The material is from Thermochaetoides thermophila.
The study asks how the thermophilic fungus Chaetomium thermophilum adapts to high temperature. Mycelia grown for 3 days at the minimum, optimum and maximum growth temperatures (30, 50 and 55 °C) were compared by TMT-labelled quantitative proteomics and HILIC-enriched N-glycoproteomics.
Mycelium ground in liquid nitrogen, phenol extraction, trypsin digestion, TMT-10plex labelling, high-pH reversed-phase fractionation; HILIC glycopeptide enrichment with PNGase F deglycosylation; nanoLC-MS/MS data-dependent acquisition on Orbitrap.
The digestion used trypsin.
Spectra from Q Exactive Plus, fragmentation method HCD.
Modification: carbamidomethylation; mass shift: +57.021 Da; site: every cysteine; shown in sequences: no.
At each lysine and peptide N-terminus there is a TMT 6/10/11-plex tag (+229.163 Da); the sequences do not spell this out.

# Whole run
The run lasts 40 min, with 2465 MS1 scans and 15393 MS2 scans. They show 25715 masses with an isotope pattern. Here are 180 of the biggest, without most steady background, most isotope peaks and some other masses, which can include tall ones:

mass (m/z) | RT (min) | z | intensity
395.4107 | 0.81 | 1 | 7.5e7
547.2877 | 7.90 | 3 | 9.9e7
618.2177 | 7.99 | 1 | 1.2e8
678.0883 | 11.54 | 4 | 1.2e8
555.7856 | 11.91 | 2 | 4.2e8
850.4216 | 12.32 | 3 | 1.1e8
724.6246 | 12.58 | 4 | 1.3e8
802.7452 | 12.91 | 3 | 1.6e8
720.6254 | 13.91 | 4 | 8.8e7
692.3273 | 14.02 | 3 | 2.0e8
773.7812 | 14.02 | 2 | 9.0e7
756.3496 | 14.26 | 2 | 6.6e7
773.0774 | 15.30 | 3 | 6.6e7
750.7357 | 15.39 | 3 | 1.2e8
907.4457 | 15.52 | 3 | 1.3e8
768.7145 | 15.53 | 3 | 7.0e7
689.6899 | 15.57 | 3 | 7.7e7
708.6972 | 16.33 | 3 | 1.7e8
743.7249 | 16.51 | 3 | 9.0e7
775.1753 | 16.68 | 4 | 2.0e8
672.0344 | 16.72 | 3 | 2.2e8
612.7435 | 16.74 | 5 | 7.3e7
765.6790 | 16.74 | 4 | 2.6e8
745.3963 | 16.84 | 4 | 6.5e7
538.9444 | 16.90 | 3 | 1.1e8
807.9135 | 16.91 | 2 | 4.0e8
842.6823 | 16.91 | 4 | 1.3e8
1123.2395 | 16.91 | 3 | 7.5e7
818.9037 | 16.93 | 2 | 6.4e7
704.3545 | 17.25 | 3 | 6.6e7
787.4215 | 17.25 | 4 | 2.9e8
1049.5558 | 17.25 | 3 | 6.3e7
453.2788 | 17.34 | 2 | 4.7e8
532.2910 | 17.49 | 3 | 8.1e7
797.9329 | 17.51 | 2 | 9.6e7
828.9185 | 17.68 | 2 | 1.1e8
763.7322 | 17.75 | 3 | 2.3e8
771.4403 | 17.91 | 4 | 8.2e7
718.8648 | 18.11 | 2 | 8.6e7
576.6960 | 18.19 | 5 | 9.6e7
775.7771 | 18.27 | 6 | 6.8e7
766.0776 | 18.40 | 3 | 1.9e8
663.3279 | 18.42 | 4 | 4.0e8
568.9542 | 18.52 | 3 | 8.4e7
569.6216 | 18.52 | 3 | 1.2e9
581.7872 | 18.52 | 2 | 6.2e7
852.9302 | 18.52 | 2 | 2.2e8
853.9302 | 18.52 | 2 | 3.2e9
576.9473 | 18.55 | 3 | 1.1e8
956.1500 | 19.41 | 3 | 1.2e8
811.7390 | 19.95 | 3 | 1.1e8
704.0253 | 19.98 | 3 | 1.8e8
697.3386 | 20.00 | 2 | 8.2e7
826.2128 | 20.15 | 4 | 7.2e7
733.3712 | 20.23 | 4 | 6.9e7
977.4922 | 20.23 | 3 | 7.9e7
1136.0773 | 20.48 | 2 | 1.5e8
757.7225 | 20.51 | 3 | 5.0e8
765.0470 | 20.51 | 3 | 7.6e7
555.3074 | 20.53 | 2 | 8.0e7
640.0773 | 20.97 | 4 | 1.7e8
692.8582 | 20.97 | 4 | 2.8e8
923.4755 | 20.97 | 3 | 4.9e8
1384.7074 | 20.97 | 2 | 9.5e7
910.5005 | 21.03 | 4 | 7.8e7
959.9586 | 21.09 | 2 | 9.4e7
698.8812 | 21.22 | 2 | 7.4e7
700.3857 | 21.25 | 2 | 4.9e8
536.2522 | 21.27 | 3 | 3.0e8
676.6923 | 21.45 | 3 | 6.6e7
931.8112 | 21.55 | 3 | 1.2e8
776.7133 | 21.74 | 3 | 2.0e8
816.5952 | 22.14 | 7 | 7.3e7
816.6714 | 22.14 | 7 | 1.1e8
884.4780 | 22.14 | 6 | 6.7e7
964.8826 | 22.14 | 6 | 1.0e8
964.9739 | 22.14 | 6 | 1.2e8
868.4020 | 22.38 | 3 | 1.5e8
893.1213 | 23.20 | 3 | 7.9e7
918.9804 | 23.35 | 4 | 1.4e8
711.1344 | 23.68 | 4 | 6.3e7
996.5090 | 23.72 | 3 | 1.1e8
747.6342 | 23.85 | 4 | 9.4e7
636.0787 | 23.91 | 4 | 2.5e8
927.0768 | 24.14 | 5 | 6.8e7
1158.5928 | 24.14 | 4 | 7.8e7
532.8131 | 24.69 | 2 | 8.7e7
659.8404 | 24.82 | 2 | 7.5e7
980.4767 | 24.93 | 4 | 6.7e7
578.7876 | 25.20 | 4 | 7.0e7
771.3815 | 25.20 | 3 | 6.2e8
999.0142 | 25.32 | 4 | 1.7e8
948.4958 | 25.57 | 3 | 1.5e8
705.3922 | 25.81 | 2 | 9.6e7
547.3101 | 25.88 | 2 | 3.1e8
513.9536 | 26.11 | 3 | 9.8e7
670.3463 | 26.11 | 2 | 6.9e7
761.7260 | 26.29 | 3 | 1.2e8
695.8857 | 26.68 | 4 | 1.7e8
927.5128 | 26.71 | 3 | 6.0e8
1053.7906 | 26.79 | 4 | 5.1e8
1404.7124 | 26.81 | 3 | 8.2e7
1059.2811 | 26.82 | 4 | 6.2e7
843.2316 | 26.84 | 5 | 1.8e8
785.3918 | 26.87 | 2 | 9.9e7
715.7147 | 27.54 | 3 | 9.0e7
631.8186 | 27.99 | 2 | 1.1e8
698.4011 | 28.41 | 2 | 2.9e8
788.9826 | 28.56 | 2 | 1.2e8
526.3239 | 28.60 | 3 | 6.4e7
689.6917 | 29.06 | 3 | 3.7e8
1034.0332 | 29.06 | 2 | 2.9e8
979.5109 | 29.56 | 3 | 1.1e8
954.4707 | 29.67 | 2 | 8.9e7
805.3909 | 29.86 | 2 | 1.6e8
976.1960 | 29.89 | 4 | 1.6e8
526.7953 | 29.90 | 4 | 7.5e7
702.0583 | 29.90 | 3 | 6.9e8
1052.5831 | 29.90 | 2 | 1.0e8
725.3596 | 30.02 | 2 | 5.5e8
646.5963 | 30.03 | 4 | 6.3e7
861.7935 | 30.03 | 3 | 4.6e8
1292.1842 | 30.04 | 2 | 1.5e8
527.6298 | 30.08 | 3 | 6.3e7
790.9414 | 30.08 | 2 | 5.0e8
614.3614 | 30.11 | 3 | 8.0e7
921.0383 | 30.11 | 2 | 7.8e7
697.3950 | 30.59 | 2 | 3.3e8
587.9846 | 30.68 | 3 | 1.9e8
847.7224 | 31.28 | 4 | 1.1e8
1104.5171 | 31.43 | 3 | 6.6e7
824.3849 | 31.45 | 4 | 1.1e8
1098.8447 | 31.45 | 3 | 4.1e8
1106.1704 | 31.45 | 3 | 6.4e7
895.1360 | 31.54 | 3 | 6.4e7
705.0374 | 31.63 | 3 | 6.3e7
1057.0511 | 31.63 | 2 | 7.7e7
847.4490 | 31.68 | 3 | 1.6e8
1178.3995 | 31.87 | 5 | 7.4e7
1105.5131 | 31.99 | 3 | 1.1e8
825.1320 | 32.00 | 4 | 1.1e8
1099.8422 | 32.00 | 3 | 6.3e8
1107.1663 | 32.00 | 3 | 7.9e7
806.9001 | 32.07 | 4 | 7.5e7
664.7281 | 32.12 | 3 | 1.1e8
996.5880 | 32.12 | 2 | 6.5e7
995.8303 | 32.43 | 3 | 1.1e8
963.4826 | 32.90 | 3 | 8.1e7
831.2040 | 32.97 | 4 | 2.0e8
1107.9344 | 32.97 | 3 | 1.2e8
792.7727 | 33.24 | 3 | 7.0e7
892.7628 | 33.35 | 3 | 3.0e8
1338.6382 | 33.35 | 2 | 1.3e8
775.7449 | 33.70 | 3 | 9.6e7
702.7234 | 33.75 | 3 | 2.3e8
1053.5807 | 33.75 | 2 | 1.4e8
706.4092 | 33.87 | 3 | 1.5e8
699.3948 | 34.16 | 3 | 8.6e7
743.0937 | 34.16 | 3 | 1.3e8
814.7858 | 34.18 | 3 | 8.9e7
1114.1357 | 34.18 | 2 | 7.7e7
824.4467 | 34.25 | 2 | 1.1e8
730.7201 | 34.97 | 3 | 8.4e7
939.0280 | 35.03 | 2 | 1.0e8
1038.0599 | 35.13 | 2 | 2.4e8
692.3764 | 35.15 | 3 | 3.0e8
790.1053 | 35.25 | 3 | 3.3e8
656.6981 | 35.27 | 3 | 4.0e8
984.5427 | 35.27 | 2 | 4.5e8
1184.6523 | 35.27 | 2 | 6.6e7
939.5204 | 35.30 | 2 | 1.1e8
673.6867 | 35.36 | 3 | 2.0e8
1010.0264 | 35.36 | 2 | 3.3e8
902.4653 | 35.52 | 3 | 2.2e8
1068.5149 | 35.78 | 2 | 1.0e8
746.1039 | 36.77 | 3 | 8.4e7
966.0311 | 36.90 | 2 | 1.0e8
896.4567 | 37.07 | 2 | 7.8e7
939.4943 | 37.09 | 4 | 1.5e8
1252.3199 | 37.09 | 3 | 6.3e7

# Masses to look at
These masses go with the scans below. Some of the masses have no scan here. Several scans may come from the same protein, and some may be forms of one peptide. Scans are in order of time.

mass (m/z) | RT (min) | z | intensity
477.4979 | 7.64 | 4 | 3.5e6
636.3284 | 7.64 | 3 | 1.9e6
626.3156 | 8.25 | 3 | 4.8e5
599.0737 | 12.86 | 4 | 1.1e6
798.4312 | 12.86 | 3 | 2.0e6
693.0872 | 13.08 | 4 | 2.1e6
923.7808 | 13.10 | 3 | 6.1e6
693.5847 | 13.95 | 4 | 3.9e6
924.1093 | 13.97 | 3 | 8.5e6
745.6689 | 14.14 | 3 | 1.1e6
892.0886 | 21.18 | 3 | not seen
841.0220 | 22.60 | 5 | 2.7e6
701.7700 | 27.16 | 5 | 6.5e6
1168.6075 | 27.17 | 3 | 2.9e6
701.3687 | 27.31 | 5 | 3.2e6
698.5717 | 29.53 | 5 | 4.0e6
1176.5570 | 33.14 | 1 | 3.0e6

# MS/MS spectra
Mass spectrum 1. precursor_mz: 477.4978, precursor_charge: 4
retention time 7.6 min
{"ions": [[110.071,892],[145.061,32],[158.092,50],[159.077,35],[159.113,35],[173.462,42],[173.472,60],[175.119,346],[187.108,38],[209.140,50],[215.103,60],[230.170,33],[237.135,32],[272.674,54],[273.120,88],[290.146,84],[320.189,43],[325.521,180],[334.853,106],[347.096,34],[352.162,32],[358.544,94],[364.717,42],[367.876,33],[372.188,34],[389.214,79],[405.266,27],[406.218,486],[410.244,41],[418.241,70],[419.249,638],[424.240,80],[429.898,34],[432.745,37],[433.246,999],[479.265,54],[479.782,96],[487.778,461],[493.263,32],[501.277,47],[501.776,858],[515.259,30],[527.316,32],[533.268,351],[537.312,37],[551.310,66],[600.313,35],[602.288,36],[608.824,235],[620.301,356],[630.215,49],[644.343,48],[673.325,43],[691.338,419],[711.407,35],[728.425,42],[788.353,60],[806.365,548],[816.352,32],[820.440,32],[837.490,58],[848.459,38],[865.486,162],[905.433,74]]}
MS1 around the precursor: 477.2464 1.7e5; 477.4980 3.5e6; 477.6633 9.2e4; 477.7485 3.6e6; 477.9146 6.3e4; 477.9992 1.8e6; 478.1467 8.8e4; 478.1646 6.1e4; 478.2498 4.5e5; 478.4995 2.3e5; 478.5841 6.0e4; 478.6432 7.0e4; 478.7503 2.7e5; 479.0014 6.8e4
Peaks accounted for:
* 110.071 = imm H
* 145.061 = internal SG
* 158.092 = y1-NH3
* 159.077 = internal AS
* 159.113 = internal SV-CO
* 175.119 = y1
* 187.108 = internal SV
* 209.140 = internal HV-CO
* 215.103 = internal VD
* 230.170 = tag ion
* 237.135 = internal HV
* 272.674 = b3++
* 273.120 = y2-NH3
* 290.146 = y2
* 334.853 = b7+++
* 352.162 = internal HVD
* 364.717 = b5++
* 367.876 = b8+++
* 372.188 = y3-NH3
* 389.214 = y3
* 406.218 = b9+++
* 424.240 = b6-H2O++
* 429.898 = b10+++
* 433.246 = b6++
* 493.263 = b7-NH3++
* 501.776 = b7++
* 515.259 = y5-H2O
* 527.316 = b3-NH3
* 533.268 = y5
* 551.310 = b8++
* 600.313 = b9-NH3++
* 602.288 = y6-H2O
* 608.824 = b9++
* 620.301 = y6
* 644.343 = b10++
* 673.325 = y7-H2O
* 691.338 = y7
* 728.425 = b5
* 788.353 = y8-H2O
* 806.365 = y8
* 837.490 = a6
* 848.459 = b6-NH3
* 865.486 = b6
* 905.433 = y9
Proposed sequence: GTRPSHHVDASGSVDR (0.99)
From: 40S ribosomal protein S19-like protein (CTHT_0071200, G0SFK8, Chaetomium thermophilum)

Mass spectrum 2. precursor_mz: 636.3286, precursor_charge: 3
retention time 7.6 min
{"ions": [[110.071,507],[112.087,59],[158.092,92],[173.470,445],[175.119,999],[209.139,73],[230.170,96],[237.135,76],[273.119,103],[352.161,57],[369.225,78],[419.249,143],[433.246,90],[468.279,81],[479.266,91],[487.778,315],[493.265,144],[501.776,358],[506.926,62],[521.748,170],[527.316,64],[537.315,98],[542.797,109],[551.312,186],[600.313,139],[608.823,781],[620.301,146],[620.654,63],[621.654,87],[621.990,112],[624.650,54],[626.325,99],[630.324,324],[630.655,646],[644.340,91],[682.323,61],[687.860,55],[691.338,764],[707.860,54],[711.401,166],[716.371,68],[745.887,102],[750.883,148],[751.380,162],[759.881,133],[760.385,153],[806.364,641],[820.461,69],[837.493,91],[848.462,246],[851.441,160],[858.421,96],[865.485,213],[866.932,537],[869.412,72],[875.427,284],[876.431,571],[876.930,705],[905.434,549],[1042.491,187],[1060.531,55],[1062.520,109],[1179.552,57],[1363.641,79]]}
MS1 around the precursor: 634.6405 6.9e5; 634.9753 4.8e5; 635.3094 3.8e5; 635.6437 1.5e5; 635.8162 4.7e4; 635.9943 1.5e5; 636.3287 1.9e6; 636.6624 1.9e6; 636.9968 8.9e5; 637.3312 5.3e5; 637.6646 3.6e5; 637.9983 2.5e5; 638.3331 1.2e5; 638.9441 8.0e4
Same neutral mass as scan 1, at another charge and at about the same time. The peaks in common include that scan's b8++, b9++, b10++, y1, y6, y7, y8 and y9.
Peaks accounted for:
* 110.071 = imm H
* 112.087 = imm R-NH3
* 158.092 = y1-NH3
* 175.119 = y1
* 209.139 = internal HV-CO
* 230.170 = tag ion
* 237.135 = internal HV
* 273.119 = y2-NH3
* 352.161 = internal HVD
* 433.246 = b6++
* 493.265 = b7-NH3++
* 501.776 = b7++
* 521.748 = y10++
* 527.316 = b3-NH3
* 542.797 = b8-NH3++
* 551.312 = b8++
* 600.313 = b9-NH3++
* 608.823 = b9++
* 620.301 = y6
* 630.324 = parent-H2O+++
* 630.655 = parent-NH3+++
* 644.340 = b10++
* 682.323 = y13++
* 687.860 = b11++
* 691.338 = y7
* 707.860 = b12-NH3++
* 711.401 = b5-NH3
* 716.371 = b12++
* 750.883 = b13-H2O++
* 751.380 = b13-H2O++ M+1
* 759.881 = b13++
* 760.385 = b13++ M+1
* 806.364 = y8
* 837.493 = a6
* 848.462 = b6-NH3
* 858.421 = b15-NH3++
* 865.485 = b6
* 866.932 = b15++
* 905.434 = y9
* 1042.491 = y10
* 1179.552 = y11
* 1363.641 = y13
Proposed sequence: GTRPSHHVDASGSVDR (0.99)
From: 40S ribosomal protein S19-like protein (CTHT_0071200, G0SFK8, Chaetomium thermophilum)

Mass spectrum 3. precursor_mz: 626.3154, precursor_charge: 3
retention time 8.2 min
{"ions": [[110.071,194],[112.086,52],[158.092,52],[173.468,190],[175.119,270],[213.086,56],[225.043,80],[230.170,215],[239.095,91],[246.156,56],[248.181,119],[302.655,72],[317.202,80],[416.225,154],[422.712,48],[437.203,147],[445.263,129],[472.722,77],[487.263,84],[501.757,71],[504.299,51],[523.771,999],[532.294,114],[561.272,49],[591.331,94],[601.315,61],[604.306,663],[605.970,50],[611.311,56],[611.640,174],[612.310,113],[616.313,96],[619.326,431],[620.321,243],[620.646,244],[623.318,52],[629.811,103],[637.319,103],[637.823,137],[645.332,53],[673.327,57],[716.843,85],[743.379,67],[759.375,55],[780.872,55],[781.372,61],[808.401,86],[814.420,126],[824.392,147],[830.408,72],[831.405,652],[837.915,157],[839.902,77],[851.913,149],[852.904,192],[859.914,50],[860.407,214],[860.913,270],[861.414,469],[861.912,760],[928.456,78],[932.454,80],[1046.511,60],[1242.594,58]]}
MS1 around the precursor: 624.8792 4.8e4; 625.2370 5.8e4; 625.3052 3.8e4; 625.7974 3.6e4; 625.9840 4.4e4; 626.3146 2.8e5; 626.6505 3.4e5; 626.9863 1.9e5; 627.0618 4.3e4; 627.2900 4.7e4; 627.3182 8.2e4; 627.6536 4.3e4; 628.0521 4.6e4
Peaks accounted for:
* 112.086 = imm R-NH3
* 158.092 = y1-NH3
* 175.119 = y1
* 213.086 = internal PD
* 230.170 = tag ion
* 302.655 = y6++
* 317.202 = b1
* 416.225 = y8++
* 445.263 = b2
* 504.299 = a3
* 523.771 = y10++
* 532.294 = b3
* 591.331 = a4
* 601.315 = b4-H2O
* 604.306 = y6
* 619.326 = b4
* 620.646 = parent-NH3+++
* 629.811 = y12++
* 637.319 = b10++
* 637.823 = b10++ M+1
* 673.327 = y13++
* 716.843 = y14++
* 743.379 = y7-NH3
* 780.872 = y15++
* 781.372 = y15++ M+1
* 808.401 = b14++
* 814.420 = y8-NH3
* 831.405 = b6
* 851.913 = b15++
* 928.456 = y9-NH3
* 932.454 = b7
Proposed sequence: SQSSPDTNARPSTGSR (0.99)
From: LPXTG-motif cell wall anchor domain protein (CTHT_0025480, G0S5Z6, Chaetomium thermophilum)

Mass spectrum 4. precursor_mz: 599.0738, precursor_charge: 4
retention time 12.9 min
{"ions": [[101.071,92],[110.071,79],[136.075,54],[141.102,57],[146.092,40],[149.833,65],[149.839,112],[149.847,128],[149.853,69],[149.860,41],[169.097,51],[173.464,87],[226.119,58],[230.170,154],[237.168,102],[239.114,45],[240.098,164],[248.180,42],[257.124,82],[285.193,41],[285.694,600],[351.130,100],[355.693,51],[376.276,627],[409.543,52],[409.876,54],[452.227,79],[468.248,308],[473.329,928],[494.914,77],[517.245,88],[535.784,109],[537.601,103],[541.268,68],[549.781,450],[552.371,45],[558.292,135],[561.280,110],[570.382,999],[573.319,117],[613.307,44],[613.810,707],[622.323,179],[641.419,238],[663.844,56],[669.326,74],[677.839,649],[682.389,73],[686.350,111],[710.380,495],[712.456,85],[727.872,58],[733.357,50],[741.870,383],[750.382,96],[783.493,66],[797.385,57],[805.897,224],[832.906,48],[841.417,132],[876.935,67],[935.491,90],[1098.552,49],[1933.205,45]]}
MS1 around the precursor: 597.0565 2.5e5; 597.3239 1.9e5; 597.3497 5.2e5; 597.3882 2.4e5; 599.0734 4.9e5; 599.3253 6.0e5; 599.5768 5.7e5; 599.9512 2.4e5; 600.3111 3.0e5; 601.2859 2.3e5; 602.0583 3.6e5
Peaks accounted for:
* 101.071 = imm Q
* 110.071 = imm H
* 136.075 = imm Y
* 141.102 = internal AP-CO
* 169.097 = internal AP
* 226.119 = internal PQ
* 230.170 = tag ion
* 237.168 = y2++
* 257.124 = internal QQ
* 285.694 = y3++
* 355.693 = b4++
* 376.276 = y1
* 468.248 = b6++
* 473.329 = y2
* 541.268 = b7-NH3++
* 549.781 = b7++
* 552.371 = y3-H2O
* 570.382 = y3
* 573.319 = b3
* 613.810 = b8++
* 641.419 = y4
* 669.326 = b9-NH3++
* 677.839 = b9++
* 710.380 = b4
* 712.456 = y5
* 733.357 = b10-NH3++
* 741.870 = b10++
* 783.493 = y6
* 797.385 = b11-NH3++
* 805.897 = b11++
* 832.906 = b12-NH3++
* 841.417 = b12++
* 876.935 = b13++
* 935.491 = b6
* 1098.552 = b7
Proposed sequence: QSQHPQYQQQQAAAPPK (0.99)
From: Pseudouridylate synthase-like protein (CTHT_0004770, G0RXY9, Chaetomium thermophilum)

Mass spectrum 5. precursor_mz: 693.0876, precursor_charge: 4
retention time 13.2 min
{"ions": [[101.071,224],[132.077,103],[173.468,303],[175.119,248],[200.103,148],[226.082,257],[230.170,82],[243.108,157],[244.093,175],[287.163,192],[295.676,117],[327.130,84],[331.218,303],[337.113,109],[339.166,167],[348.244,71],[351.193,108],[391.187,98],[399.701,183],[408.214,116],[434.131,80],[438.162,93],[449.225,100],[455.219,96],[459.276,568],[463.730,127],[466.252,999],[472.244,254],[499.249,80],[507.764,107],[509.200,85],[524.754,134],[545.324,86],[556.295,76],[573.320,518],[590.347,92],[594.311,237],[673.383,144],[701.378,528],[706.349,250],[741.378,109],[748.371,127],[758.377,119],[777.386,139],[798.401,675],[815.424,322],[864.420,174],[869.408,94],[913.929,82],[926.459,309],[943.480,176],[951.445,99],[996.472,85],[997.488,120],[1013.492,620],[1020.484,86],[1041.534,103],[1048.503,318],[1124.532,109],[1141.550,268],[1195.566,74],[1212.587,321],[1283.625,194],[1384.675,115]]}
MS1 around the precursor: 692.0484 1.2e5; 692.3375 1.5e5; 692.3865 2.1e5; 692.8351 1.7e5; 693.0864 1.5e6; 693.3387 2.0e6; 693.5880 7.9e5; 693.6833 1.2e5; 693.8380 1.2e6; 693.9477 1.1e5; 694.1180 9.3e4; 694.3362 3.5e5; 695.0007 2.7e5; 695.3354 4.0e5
Peaks accounted for:
* 101.071 = imm Q
* 175.119 = y1
* 200.103 = internal QA
* 230.170 = tag ion
* 243.108 = internal QN
* 244.093 = internal QD
* 331.218 = b1
* 391.187 = y7-NH3++
* 399.701 = y7++
* 449.225 = y4-NH3
* 455.219 = y8-NH3++
* 459.276 = b2
* 463.730 = y8++
* 466.252 = y4
* 545.324 = a3
* 556.295 = b3-NH3
* 573.320 = b3
* 594.311 = y5
* 673.383 = a4
* 701.378 = b4
* 741.378 = y6
* 798.401 = y7
* 815.424 = b5
* 869.408 = y16-H2O++
* 913.929 = y17++
* 926.459 = y8
* 943.480 = b6
* 996.472 = y9-NH3
* 997.488 = b7-NH3
* 1013.492 = y9
* 1124.532 = y10-NH3
* 1141.550 = y10
* 1195.566 = y11-NH3
* 1212.587 = y11
* 1283.625 = y12
* 1384.675 = y13
Proposed sequence: TQNQNQAQDQTAAQSQGFQPGHR (0.99)
From: RNB domain-containing protein (CTHT_0027950, G0S7F4, Chaetomium thermophilum)

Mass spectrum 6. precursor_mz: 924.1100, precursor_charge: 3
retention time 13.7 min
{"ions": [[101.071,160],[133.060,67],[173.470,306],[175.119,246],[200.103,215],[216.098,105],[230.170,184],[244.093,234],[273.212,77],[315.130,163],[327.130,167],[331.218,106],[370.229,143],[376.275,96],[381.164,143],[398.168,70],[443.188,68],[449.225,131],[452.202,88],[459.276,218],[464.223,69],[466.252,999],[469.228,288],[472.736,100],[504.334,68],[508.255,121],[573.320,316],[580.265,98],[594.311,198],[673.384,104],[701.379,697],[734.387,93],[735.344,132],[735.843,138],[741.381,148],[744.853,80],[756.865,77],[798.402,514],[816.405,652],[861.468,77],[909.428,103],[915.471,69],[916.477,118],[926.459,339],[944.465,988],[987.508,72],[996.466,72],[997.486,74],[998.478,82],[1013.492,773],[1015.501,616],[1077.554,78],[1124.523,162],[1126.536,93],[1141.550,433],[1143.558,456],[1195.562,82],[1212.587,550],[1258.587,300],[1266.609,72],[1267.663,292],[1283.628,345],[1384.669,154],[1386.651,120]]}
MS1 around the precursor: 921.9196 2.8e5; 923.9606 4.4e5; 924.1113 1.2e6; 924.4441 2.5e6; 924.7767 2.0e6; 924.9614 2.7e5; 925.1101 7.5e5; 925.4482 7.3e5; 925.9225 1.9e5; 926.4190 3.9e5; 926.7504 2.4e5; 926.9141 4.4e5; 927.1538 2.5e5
Compared with scan 5, this peptide measures about 0.99 Da heavier. Recurring here: scan 5's y6, y7, y8, y9, y10, y11, y12 and y13. Moved by the same mass: scan 5's b5 to 816.405, b6 to 944.465.
Peaks accounted for:
* 101.071 = imm Q
* 175.119 = y1
* 200.103 = internal QA
* 216.098 = internal QS
* 230.170 = tag ion
* 244.093 = internal QN[Deamidated]
* 315.130 = internal N[Deamidated]QA
* 331.218 = b1
* 443.188 = internal QN[Deamidated]QA
* 449.225 = y4-NH3
* 459.276 = b2
* 466.252 = y4
* 573.320 = b3
* 594.311 = y5
* 673.384 = a4
* 701.379 = b4
* 741.381 = y6
* 756.865 = y14++
* 798.402 = y7
* 816.405 = b5
* 909.428 = y8-NH3
* 926.459 = y8
* 944.465 = b6
* 987.508 = a7
* 996.466 = y9-NH3
* 997.486 = b7-H2O
* 998.478 = b7-NH3
* 1013.492 = y9
* 1015.501 = b7
* 1124.523 = y10-NH3
* 1126.536 = b8-NH3
* 1141.550 = y10
* 1143.558 = b8
* 1195.562 = y11-NH3
* 1212.587 = y11
* 1258.587 = b9
* 1266.609 = y12-NH3
* 1283.628 = y12
* 1384.669 = y13
* 1386.651 = b10
Proposed sequence: TQNQN[Deamidated]QAQDQTAAQSQGFQPGHR (0.99)
From: RNB domain-containing protein (CTHT_0027950, G0S7F4, Chaetomium thermophilum)

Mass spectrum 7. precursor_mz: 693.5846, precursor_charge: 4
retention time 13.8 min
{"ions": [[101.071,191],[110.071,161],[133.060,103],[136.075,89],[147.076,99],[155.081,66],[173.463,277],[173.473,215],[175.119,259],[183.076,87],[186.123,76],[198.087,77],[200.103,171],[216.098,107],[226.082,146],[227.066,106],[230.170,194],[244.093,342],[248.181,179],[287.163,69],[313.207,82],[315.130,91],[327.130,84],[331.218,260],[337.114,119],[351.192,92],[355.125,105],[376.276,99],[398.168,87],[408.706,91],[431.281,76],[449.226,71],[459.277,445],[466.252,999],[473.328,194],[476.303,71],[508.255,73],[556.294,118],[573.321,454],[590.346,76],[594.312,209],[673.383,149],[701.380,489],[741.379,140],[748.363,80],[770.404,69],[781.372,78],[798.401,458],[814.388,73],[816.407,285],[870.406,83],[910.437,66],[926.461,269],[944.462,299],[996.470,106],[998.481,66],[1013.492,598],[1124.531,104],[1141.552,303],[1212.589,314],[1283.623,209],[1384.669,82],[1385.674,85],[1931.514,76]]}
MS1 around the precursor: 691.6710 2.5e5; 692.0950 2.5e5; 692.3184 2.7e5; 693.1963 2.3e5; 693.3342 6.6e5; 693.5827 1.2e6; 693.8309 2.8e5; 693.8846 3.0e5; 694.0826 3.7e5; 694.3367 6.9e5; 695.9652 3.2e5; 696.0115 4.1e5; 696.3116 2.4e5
Peaks accounted for:
* 101.071 = imm Q
* 110.071 = imm H
* 155.081 = internal PG
* 175.119 = y1
* 198.087 = internal QS-H2O
* 200.103 = internal QA
* 216.098 = internal QS
* 230.170 = tag ion
* 244.093 = internal QN[Deamidated]
* 315.130 = internal N[Deamidated]QA
* 331.218 = b1
* 431.281 = a2
* 449.226 = y4-NH3
* 459.277 = b2
* 466.252 = y4
* 556.294 = b3-NH3
* 573.321 = b3
* 594.312 = y5
* 673.383 = a4
* 701.380 = b4
* 741.379 = y6
* 748.363 = y14-NH3++
* 781.372 = y7-NH3
* 798.401 = y7
* 814.388 = y15++
* 816.407 = b5
* 926.461 = y8
* 944.462 = b6
* 996.470 = y9-NH3
* 998.481 = b7-NH3
* 1013.492 = y9
* 1124.531 = y10-NH3
* 1141.552 = y10
* 1212.589 = y11
* 1283.623 = y12
* 1384.669 = y13
* 1385.674 = y13 M+1
Proposed sequence: TQNQN[Deamidated]QAQDQTAAQSQGFQPGHR as its M+1 isotope (0.90)
From: RNB domain-containing protein (CTHT_0027950, G0S7F4, Chaetomium thermophilum)

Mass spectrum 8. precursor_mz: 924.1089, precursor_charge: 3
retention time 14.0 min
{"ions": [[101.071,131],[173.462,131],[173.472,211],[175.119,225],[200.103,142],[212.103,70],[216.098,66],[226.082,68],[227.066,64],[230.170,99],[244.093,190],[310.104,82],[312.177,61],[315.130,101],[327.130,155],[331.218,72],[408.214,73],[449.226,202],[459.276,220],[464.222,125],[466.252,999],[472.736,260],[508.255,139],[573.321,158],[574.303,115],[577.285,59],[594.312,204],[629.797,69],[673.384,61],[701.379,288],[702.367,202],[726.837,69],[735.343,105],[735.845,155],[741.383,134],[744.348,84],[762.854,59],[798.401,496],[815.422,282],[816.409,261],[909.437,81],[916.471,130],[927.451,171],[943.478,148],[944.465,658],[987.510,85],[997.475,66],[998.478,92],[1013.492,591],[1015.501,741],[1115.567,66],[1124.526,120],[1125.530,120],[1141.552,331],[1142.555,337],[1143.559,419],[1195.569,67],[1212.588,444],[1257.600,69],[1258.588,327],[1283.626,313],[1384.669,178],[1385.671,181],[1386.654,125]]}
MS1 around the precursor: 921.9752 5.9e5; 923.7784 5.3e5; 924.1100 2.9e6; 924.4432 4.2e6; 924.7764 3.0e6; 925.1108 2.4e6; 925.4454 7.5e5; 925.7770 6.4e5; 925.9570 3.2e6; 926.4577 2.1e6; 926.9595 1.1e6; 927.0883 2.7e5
Same precursor as scan 6 and at about the same time. A modification may sit on another residue here, which would move the fragments between the two sites. Recurring here: that scan's y5, y6, y7, y9, y10, y11, y12 and y13.
Peaks accounted for:
* 101.071 = imm Q
* 175.119 = y1
* 200.103 = internal AQ
* 216.098 = internal QS
* 230.170 = tag ion
* 244.093 = internal NQ[Deamidated]
* 312.177 = y2
* 315.130 = internal NQ[Deamidated]A
* 331.218 = b1
* 449.226 = y4-NH3
* 459.276 = b2
* 466.252 = y4
* 573.321 = b3
* 577.285 = y5-NH3
* 594.312 = y5
* 673.384 = a4
* 701.379 = b4
* 741.383 = y6
* 798.401 = y7
* 815.422 = b5
* 909.437 = y8-NH3
* 916.471 = a6
* 944.465 = b6
* 987.510 = a7
* 998.478 = b7-NH3
* 1013.492 = y9
* 1015.501 = b7
* 1115.567 = a8
* 1124.526 = y10-NH3
* 1125.530 = y10-NH3 M+1
* 1141.552 = y10
* 1142.555 = y10 M+1
* 1143.559 = b8
* 1195.569 = y11-NH3
* 1212.588 = y11
* 1258.588 = b9
* 1283.626 = y12
* 1384.669 = y13
* 1385.671 = y13 M+1
* 1386.654 = b10
Proposed sequence: TQNQNQ[Deamidated]AQDQTAAQSQGFQPGHR (0.65); TQNQN[Deamidated]QAQDQTAAQSQGFQPGHR (0.20); TQN[Deamidated]QNQAQDQTAAQSQGFQPGHR (0.05)
From: RNB domain-containing protein (CTHT_0027950, G0S7F4, Chaetomium thermophilum)

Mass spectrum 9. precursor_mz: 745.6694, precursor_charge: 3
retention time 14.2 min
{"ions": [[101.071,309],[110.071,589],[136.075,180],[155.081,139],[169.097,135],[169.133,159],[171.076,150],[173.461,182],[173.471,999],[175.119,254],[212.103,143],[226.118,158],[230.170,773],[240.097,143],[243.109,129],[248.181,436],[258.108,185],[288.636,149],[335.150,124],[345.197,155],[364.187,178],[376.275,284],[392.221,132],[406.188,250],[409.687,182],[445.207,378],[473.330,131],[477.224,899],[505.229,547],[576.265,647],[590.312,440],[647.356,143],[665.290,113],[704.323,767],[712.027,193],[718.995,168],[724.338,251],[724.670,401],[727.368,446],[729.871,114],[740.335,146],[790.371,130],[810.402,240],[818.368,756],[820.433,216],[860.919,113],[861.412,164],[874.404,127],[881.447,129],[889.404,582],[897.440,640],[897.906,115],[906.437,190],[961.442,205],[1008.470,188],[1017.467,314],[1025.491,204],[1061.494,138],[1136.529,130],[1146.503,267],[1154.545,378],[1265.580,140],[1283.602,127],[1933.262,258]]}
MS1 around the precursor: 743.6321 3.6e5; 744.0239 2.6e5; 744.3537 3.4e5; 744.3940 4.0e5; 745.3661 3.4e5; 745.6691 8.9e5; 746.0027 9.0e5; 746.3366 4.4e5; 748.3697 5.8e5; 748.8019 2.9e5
Peaks accounted for:
* 101.071 = imm Q
* 110.071 = imm H
* 175.119 = y1
* 230.170 = tag ion
* 240.097 = internal QE-H2O
* 243.109 = internal QN
* 258.108 = internal QE
* 335.150 = y2
* 345.197 = b1
* 364.187 = y6++
* 406.188 = y3
* 477.224 = y4
* 505.229 = b2
* 576.265 = b3
* 590.312 = y5
* 665.290 = y11-NH3++
* 704.323 = b4
* 724.338 = parent-CH4SO+++
* 724.670 = parent-CH4SO+++ M+1
* 727.368 = y6
* 790.371 = a5
* 810.402 = y7-CH4SO
* 818.368 = b5
* 861.412 = a6
* 874.404 = y7
* 889.404 = b6
* 897.440 = y8-CH4SO
* 961.442 = y8
* 1017.467 = b7
* 1025.491 = y9-CH4SO
* 1146.503 = b8
* 1154.545 = y10-CH4SO
Proposed sequence: DCAQNAQEQSM[Oxidation]HIAACR (0.99)
From: RNB domain-containing protein (CTHT_0027950, G0S7F4, Chaetomium thermophilum)

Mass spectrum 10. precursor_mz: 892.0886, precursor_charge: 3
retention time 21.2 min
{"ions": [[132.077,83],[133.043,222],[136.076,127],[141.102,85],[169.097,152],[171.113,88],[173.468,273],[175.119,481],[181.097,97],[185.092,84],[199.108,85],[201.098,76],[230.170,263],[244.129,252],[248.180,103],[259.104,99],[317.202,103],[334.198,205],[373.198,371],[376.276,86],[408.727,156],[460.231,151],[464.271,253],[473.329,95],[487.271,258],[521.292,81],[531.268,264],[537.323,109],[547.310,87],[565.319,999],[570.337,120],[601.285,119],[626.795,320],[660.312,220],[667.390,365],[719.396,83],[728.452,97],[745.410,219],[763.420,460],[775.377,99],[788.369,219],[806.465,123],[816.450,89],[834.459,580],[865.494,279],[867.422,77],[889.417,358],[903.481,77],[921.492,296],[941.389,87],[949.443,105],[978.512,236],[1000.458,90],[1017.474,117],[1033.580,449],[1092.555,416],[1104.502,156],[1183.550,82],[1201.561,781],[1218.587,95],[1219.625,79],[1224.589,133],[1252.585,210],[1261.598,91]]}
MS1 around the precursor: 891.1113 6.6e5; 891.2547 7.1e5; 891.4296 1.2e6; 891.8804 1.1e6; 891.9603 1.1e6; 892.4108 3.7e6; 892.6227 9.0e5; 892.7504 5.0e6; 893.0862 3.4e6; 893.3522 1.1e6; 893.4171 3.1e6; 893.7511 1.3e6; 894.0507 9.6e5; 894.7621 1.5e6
Peaks accounted for:
* 136.076 = imm Y
* 175.119 = y1
* 230.170 = tag ion
* 334.198 = y6++
* 487.271 = b3
* 570.337 = y5
* 667.390 = y6
* 775.377 = b7
* 865.494 = y8
* 949.443 = b9
* 1033.580 = y10
Proposed sequence: AAN[Deamidated]GSGSSSN[Deamidated]GNGYDAPAPTPPGLQR (0.45); AAN[Deamidated]GSGSSSNGN[Deamidated]GYDAPAPTPPGLQR (0.40)
From: Post-SET domain-containing protein (CTHT_0005460, G0RY53, Chaetomium thermophilum)

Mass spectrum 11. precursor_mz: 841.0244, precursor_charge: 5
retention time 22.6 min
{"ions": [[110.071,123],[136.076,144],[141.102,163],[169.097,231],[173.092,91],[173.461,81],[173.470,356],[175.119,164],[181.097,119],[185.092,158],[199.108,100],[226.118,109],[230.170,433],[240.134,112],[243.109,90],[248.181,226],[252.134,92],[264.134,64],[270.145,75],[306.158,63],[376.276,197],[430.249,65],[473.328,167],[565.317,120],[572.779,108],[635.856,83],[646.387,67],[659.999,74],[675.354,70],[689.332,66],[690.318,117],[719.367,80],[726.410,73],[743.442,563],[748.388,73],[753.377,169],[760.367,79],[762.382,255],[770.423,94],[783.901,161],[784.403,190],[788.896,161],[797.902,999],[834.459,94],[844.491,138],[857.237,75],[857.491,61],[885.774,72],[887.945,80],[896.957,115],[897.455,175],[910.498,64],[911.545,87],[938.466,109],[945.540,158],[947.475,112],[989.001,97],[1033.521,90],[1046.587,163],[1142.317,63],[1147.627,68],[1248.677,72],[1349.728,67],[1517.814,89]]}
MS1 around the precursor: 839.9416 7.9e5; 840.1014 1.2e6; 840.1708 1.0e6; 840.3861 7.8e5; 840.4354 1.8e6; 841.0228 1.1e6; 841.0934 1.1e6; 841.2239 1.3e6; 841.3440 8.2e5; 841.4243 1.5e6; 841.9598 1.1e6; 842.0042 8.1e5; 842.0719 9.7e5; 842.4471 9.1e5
Peaks accounted for:
* 141.102 = internal AP-CO
* 169.097 = internal AP
* 173.092 = internal TA
* 175.119 = y1
* 181.097 = internal PT-H2O
* 185.092 = internal PS
* 199.108 = internal PT
* 226.118 = internal QP
* 230.170 = tag ion
* 243.109 = internal NQ
* 252.134 = internal APT-H2O
* 270.145 = internal APT
* 565.317 = y11-H2O++
* 646.387 = y6
* 675.354 = b9++
* 690.318 = b4
* 726.410 = y7-NH3
* 743.442 = y7
* 753.377 = b11-H2O++
* 762.382 = b11++
* 788.896 = b12-H2O++
* 797.902 = b12++
* 844.491 = y8
* 887.945 = b14-H2O++
* 896.957 = b14++
* 897.455 = b14++ M+1
* 938.466 = b15-H2O++
* 945.540 = y9
* 947.475 = b15++
* 989.001 = b16-H2O++
* 1033.521 = b17++
* 1046.587 = y10
* 1147.627 = y11
* 1248.677 = y12
* 1349.728 = y13
* 1517.814 = y15
Proposed sequence: TEDDGKGSTSSAPTTTATGSENQPATTTTTTPSLASLR as its M+2 isotope (0.75); TEDDGKGSTSSAPTTTATGSEN[Deamidated]QPATTTTTTPSLASLR as its M+1 isotope (0.10)
From: RNB domain-containing protein (CTHT_0027950, G0S7F4, Chaetomium thermophilum)

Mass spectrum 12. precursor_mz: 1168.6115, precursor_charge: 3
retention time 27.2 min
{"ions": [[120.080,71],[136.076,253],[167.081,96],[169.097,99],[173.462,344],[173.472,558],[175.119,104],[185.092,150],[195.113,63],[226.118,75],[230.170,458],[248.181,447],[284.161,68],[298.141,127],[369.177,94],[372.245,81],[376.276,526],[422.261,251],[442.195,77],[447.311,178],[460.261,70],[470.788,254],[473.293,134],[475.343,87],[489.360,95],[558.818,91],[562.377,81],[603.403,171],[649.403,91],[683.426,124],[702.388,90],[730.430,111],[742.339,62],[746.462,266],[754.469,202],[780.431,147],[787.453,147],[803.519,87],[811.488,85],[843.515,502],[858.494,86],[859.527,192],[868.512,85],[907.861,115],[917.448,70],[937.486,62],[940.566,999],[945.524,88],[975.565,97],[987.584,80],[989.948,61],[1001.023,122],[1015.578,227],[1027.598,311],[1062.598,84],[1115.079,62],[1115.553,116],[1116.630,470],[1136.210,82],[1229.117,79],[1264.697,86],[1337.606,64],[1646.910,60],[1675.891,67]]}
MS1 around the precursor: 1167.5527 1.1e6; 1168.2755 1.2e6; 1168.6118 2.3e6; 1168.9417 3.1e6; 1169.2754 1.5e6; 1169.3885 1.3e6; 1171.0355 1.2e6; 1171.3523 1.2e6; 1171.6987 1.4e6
Peaks accounted for:
* 120.080 = imm F
* 167.081 = internal PS-H2O
* 169.097 = internal PA
* 185.092 = internal PS
* 195.113 = internal PP
* 230.170 = tag ion
* 298.141 = internal PAE
* 369.177 = internal PAEA
* 372.245 = b2
* 376.276 = y1
* 422.261 = y6++
* 470.788 = y7++
* 473.293 = b3
* 475.343 = y2
* 562.377 = y3
* 649.403 = y4
* 683.426 = b5
* 746.462 = y5
* 754.469 = b6
* 811.488 = b7
* 843.515 = y6
* 868.512 = b8
* 940.566 = y7
* 987.584 = a9
* 1015.578 = b9
* 1027.598 = y8
* 1116.630 = b10
Proposed sequence: AATPLAGGFTPSSSTVM[Oxidation]PAEAGTQSPPPSSVK as its M+1 isotope (0.98)
From: Uncharacterized protein (CTHT_0028760, G0S7T6, Chaetomium thermophilum)

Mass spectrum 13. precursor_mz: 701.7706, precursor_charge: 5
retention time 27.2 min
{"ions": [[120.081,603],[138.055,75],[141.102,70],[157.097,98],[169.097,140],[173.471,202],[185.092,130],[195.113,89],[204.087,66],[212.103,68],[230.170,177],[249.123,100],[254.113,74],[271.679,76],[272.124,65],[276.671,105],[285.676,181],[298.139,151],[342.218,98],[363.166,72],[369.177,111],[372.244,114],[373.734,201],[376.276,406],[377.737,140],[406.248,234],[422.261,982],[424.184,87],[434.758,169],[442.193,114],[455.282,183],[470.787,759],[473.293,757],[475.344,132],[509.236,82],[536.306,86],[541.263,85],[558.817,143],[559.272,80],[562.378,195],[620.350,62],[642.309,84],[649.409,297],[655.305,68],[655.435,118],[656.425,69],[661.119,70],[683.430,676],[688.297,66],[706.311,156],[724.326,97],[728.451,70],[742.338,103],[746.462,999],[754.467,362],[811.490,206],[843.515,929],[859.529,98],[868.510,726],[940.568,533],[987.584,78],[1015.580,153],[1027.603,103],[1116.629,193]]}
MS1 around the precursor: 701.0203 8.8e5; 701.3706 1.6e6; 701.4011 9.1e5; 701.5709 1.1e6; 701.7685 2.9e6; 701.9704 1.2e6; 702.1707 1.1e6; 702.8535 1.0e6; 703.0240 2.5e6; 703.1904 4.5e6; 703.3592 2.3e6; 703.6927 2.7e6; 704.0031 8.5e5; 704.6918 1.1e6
Peaks accounted for:
* 120.081 = imm F
* 141.102 = internal PA-CO
* 157.097 = internal PS-CO
* 169.097 = internal PA
* 185.092 = internal PS
* 195.113 = internal PP
* 230.170 = tag ion
* 249.123 = internal FT
* 254.113 = internal PSS-H2O
* 272.124 = internal PSS
* 298.139 = internal PAE
* 363.166 = internal GGFT
* 369.177 = internal PAEA
* 372.244 = b2
* 373.734 = y5++
* 376.276 = y1
* 422.261 = y6++
* 455.282 = b3-H2O
* 470.787 = y7++
* 473.293 = b3
* 475.344 = y2
* 559.272 = internal PSSSTV
* 562.378 = y3
* 620.350 = y10-NH3++
* 649.409 = y4
* 655.435 = a5
* 683.430 = b5
* 728.451 = y5-H2O
* 746.462 = y5
* 754.467 = b6
* 811.490 = b7
* 843.515 = y6
* 868.510 = b8
* 940.568 = y7
* 987.584 = a9
* 1015.580 = b9
* 1027.603 = y8
* 1116.629 = b10
Proposed sequence: AATPLAGGFTPSSSTVM[Oxidation]PAEAGTQSPPPSSVK as its M+2 isotope (0.98)
From: Uncharacterized protein (CTHT_0028760, G0S7T6, Chaetomium thermophilum)

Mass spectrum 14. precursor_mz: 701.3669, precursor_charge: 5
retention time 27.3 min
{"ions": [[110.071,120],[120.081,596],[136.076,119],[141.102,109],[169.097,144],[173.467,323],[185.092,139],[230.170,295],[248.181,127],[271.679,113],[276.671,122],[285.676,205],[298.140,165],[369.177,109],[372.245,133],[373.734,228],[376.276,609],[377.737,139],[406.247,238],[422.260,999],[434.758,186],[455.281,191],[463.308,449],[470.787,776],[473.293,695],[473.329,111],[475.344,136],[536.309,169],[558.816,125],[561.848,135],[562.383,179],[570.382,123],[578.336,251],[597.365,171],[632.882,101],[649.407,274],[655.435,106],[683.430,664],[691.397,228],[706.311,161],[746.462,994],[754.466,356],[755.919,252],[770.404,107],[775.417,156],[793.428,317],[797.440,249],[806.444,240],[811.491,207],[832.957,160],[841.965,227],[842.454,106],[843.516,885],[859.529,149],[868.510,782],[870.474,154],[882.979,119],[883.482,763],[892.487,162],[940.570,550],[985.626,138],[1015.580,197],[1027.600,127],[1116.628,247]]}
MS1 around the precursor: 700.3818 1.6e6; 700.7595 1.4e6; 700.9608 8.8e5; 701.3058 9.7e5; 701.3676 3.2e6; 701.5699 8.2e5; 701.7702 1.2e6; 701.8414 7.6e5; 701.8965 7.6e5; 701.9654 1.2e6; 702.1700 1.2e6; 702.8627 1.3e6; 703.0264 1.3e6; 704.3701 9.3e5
Peaks accounted for:
* 120.081 = imm F
* 141.102 = internal PA-CO
* 169.097 = internal PA
* 185.092 = internal PS
* 230.170 = tag ion
* 298.140 = internal PAE
* 369.177 = internal PAEA
* 372.245 = b2
* 373.734 = y5++
* 376.276 = y1
* 422.260 = y6++
* 455.281 = b3-H2O
* 470.787 = y7++
* 473.293 = b3
* 475.344 = y2
* 562.383 = y3
* 578.336 = y9++
* 649.407 = y4
* 655.435 = a5
* 683.430 = b5
* 746.462 = y5
* 754.466 = b6
* 811.491 = b7
* 843.516 = y6
* 868.510 = b8
* 940.570 = y7
* 1015.580 = b9
* 1027.600 = y8
* 1116.628 = b10
Proposed sequence: AATPLAGGFTPSSSTVM[Oxidation]PAEAGTQSPPPSSVK (0.99)
From: Uncharacterized protein (CTHT_0028760, G0S7T6, Chaetomium thermophilum)

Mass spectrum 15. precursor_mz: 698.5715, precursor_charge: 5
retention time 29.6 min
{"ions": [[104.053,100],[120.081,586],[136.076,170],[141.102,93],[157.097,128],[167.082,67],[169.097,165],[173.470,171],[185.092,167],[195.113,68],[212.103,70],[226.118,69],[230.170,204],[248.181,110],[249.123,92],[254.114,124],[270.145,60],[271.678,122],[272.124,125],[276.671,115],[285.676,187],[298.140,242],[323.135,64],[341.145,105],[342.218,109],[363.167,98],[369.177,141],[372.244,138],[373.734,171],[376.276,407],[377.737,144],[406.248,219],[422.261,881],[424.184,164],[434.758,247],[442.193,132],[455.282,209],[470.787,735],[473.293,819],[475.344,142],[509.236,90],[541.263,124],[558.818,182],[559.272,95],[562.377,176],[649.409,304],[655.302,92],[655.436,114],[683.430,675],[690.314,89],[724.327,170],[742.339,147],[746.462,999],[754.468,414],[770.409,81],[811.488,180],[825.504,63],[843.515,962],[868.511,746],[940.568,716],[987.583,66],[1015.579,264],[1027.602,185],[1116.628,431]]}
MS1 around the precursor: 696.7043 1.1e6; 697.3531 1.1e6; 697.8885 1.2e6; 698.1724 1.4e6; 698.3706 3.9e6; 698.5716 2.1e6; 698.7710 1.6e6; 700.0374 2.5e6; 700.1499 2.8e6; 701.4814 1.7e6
Peaks accounted for:
* 104.053 = imm M
* 120.081 = imm F
* 141.102 = internal PA-CO
* 157.097 = internal PS-CO
* 167.082 = internal PS-H2O
* 169.097 = internal PA
* 185.092 = internal PS
* 195.113 = internal PP
* 230.170 = tag ion
* 249.123 = internal FT
* 254.114 = internal PSS-H2O
* 270.145 = internal ATP
* 272.124 = internal PSS
* 298.140 = internal PAE
* 363.167 = internal GGFT
* 369.177 = internal PAEA
* 372.244 = b2
* 373.734 = y5++
* 376.276 = y1
* 422.261 = y6++
* 455.282 = b3-H2O
* 470.787 = y7++
* 473.293 = b3
* 475.344 = y2
* 559.272 = internal PSSSTV
* 562.377 = y3
* 649.409 = y4
* 655.436 = a5
* 683.430 = b5
* 746.462 = y5
* 754.468 = b6
* 811.488 = b7
* 825.504 = y6-H2O
* 843.515 = y6
* 868.511 = b8
* 940.568 = y7
* 987.583 = a9
* 1015.579 = b9
* 1027.602 = y8
* 1116.628 = b10
Proposed sequence: AATPLAGGFTPSSSTVMPAEAGTQSPPPSSVK as its M+2 isotope (0.98)
From: Uncharacterized protein (CTHT_0028760, G0S7T6, Chaetomium thermophilum)

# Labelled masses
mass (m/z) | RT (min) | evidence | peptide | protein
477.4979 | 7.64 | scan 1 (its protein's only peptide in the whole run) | GTRPSHHVDASGSVDR | 40S ribosomal protein S19-like protein (G0SFK8) (rests on one peptide)
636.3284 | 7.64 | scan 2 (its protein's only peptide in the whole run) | GTRPSHHVDASGSVDR | 40S ribosomal protein S19-like protein (G0SFK8) (rests on one peptide)
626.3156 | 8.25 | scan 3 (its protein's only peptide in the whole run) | SQSSPDTNARPSTGSR | LPXTG-motif cell wall anchor domain protein (G0S5Z6) (rests on one peptide)
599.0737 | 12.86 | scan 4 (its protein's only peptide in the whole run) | QSQHPQYQQQQAAAPPK | Pseudouridylate synthase-like protein (G0RXY9) (rests on one peptide)
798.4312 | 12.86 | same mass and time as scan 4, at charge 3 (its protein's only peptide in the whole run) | QSQHPQYQQQQAAAPPK | Pseudouridylate synthase-like protein (G0RXY9) (rests on one peptide)
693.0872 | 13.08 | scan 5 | TQNQNQAQDQTAAQSQGFQPGHR | RNB domain-containing protein (G0S7F4)
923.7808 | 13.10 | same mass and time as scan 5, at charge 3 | TQNQNQAQDQTAAQSQGFQPGHR | RNB domain-containing protein (G0S7F4)
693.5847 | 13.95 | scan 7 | TQNQN[Deamidated]QAQDQTAAQSQGFQPGHR as its M+1 isotope | RNB domain-containing protein (G0S7F4)
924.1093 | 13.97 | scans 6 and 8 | TQNQN[Deamidated]QAQDQTAAQSQGFQPGHR | RNB domain-containing protein (G0S7F4)
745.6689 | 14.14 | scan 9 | DCAQNAQEQSM[Oxidation]HIAACR | RNB domain-containing protein (G0S7F4)
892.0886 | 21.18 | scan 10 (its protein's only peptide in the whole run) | AAN[Deamidated]GSGSSSN[Deamidated]GNGYDAPAPTPPGLQR (site uncertain) | Post-SET domain-containing protein (G0RY53) (rests on one peptide)
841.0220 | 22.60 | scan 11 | TEDDGKGSTSSAPTTTATGSENQPATTTTTTPSLASLR as its M+2 isotope (uncertain) | RNB domain-containing protein (G0S7F4)
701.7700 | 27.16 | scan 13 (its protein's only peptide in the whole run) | AATPLAGGFTPSSSTVM[Oxidation]PAEAGTQSPPPSSVK as its M+2 isotope | Uncharacterized protein (G0S7T6) (rests on one peptide)
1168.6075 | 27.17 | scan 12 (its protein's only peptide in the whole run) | AATPLAGGFTPSSSTVM[Oxidation]PAEAGTQSPPPSSVK as its M+1 isotope | Uncharacterized protein (G0S7T6) (rests on one peptide)
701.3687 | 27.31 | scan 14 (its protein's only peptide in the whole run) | AATPLAGGFTPSSSTVM[Oxidation]PAEAGTQSPPPSSVK | Uncharacterized protein (G0S7T6) (rests on one peptide)
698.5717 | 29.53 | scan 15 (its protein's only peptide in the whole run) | AATPLAGGFTPSSSTVMPAEAGTQSPPPSSVK as its M+2 isotope | Uncharacterized protein (G0S7T6) (rests on one peptide)
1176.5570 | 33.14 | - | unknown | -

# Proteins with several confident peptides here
- Scans 5, 6, 7, 8, 9 and 11: 3 peptides of RNB domain-containing protein (CTHT_0027950, G0S7F4, Chaetomium thermophilum). These scans cover residues 213-250, 293-315 and 1087-1103 of its 1348 residues.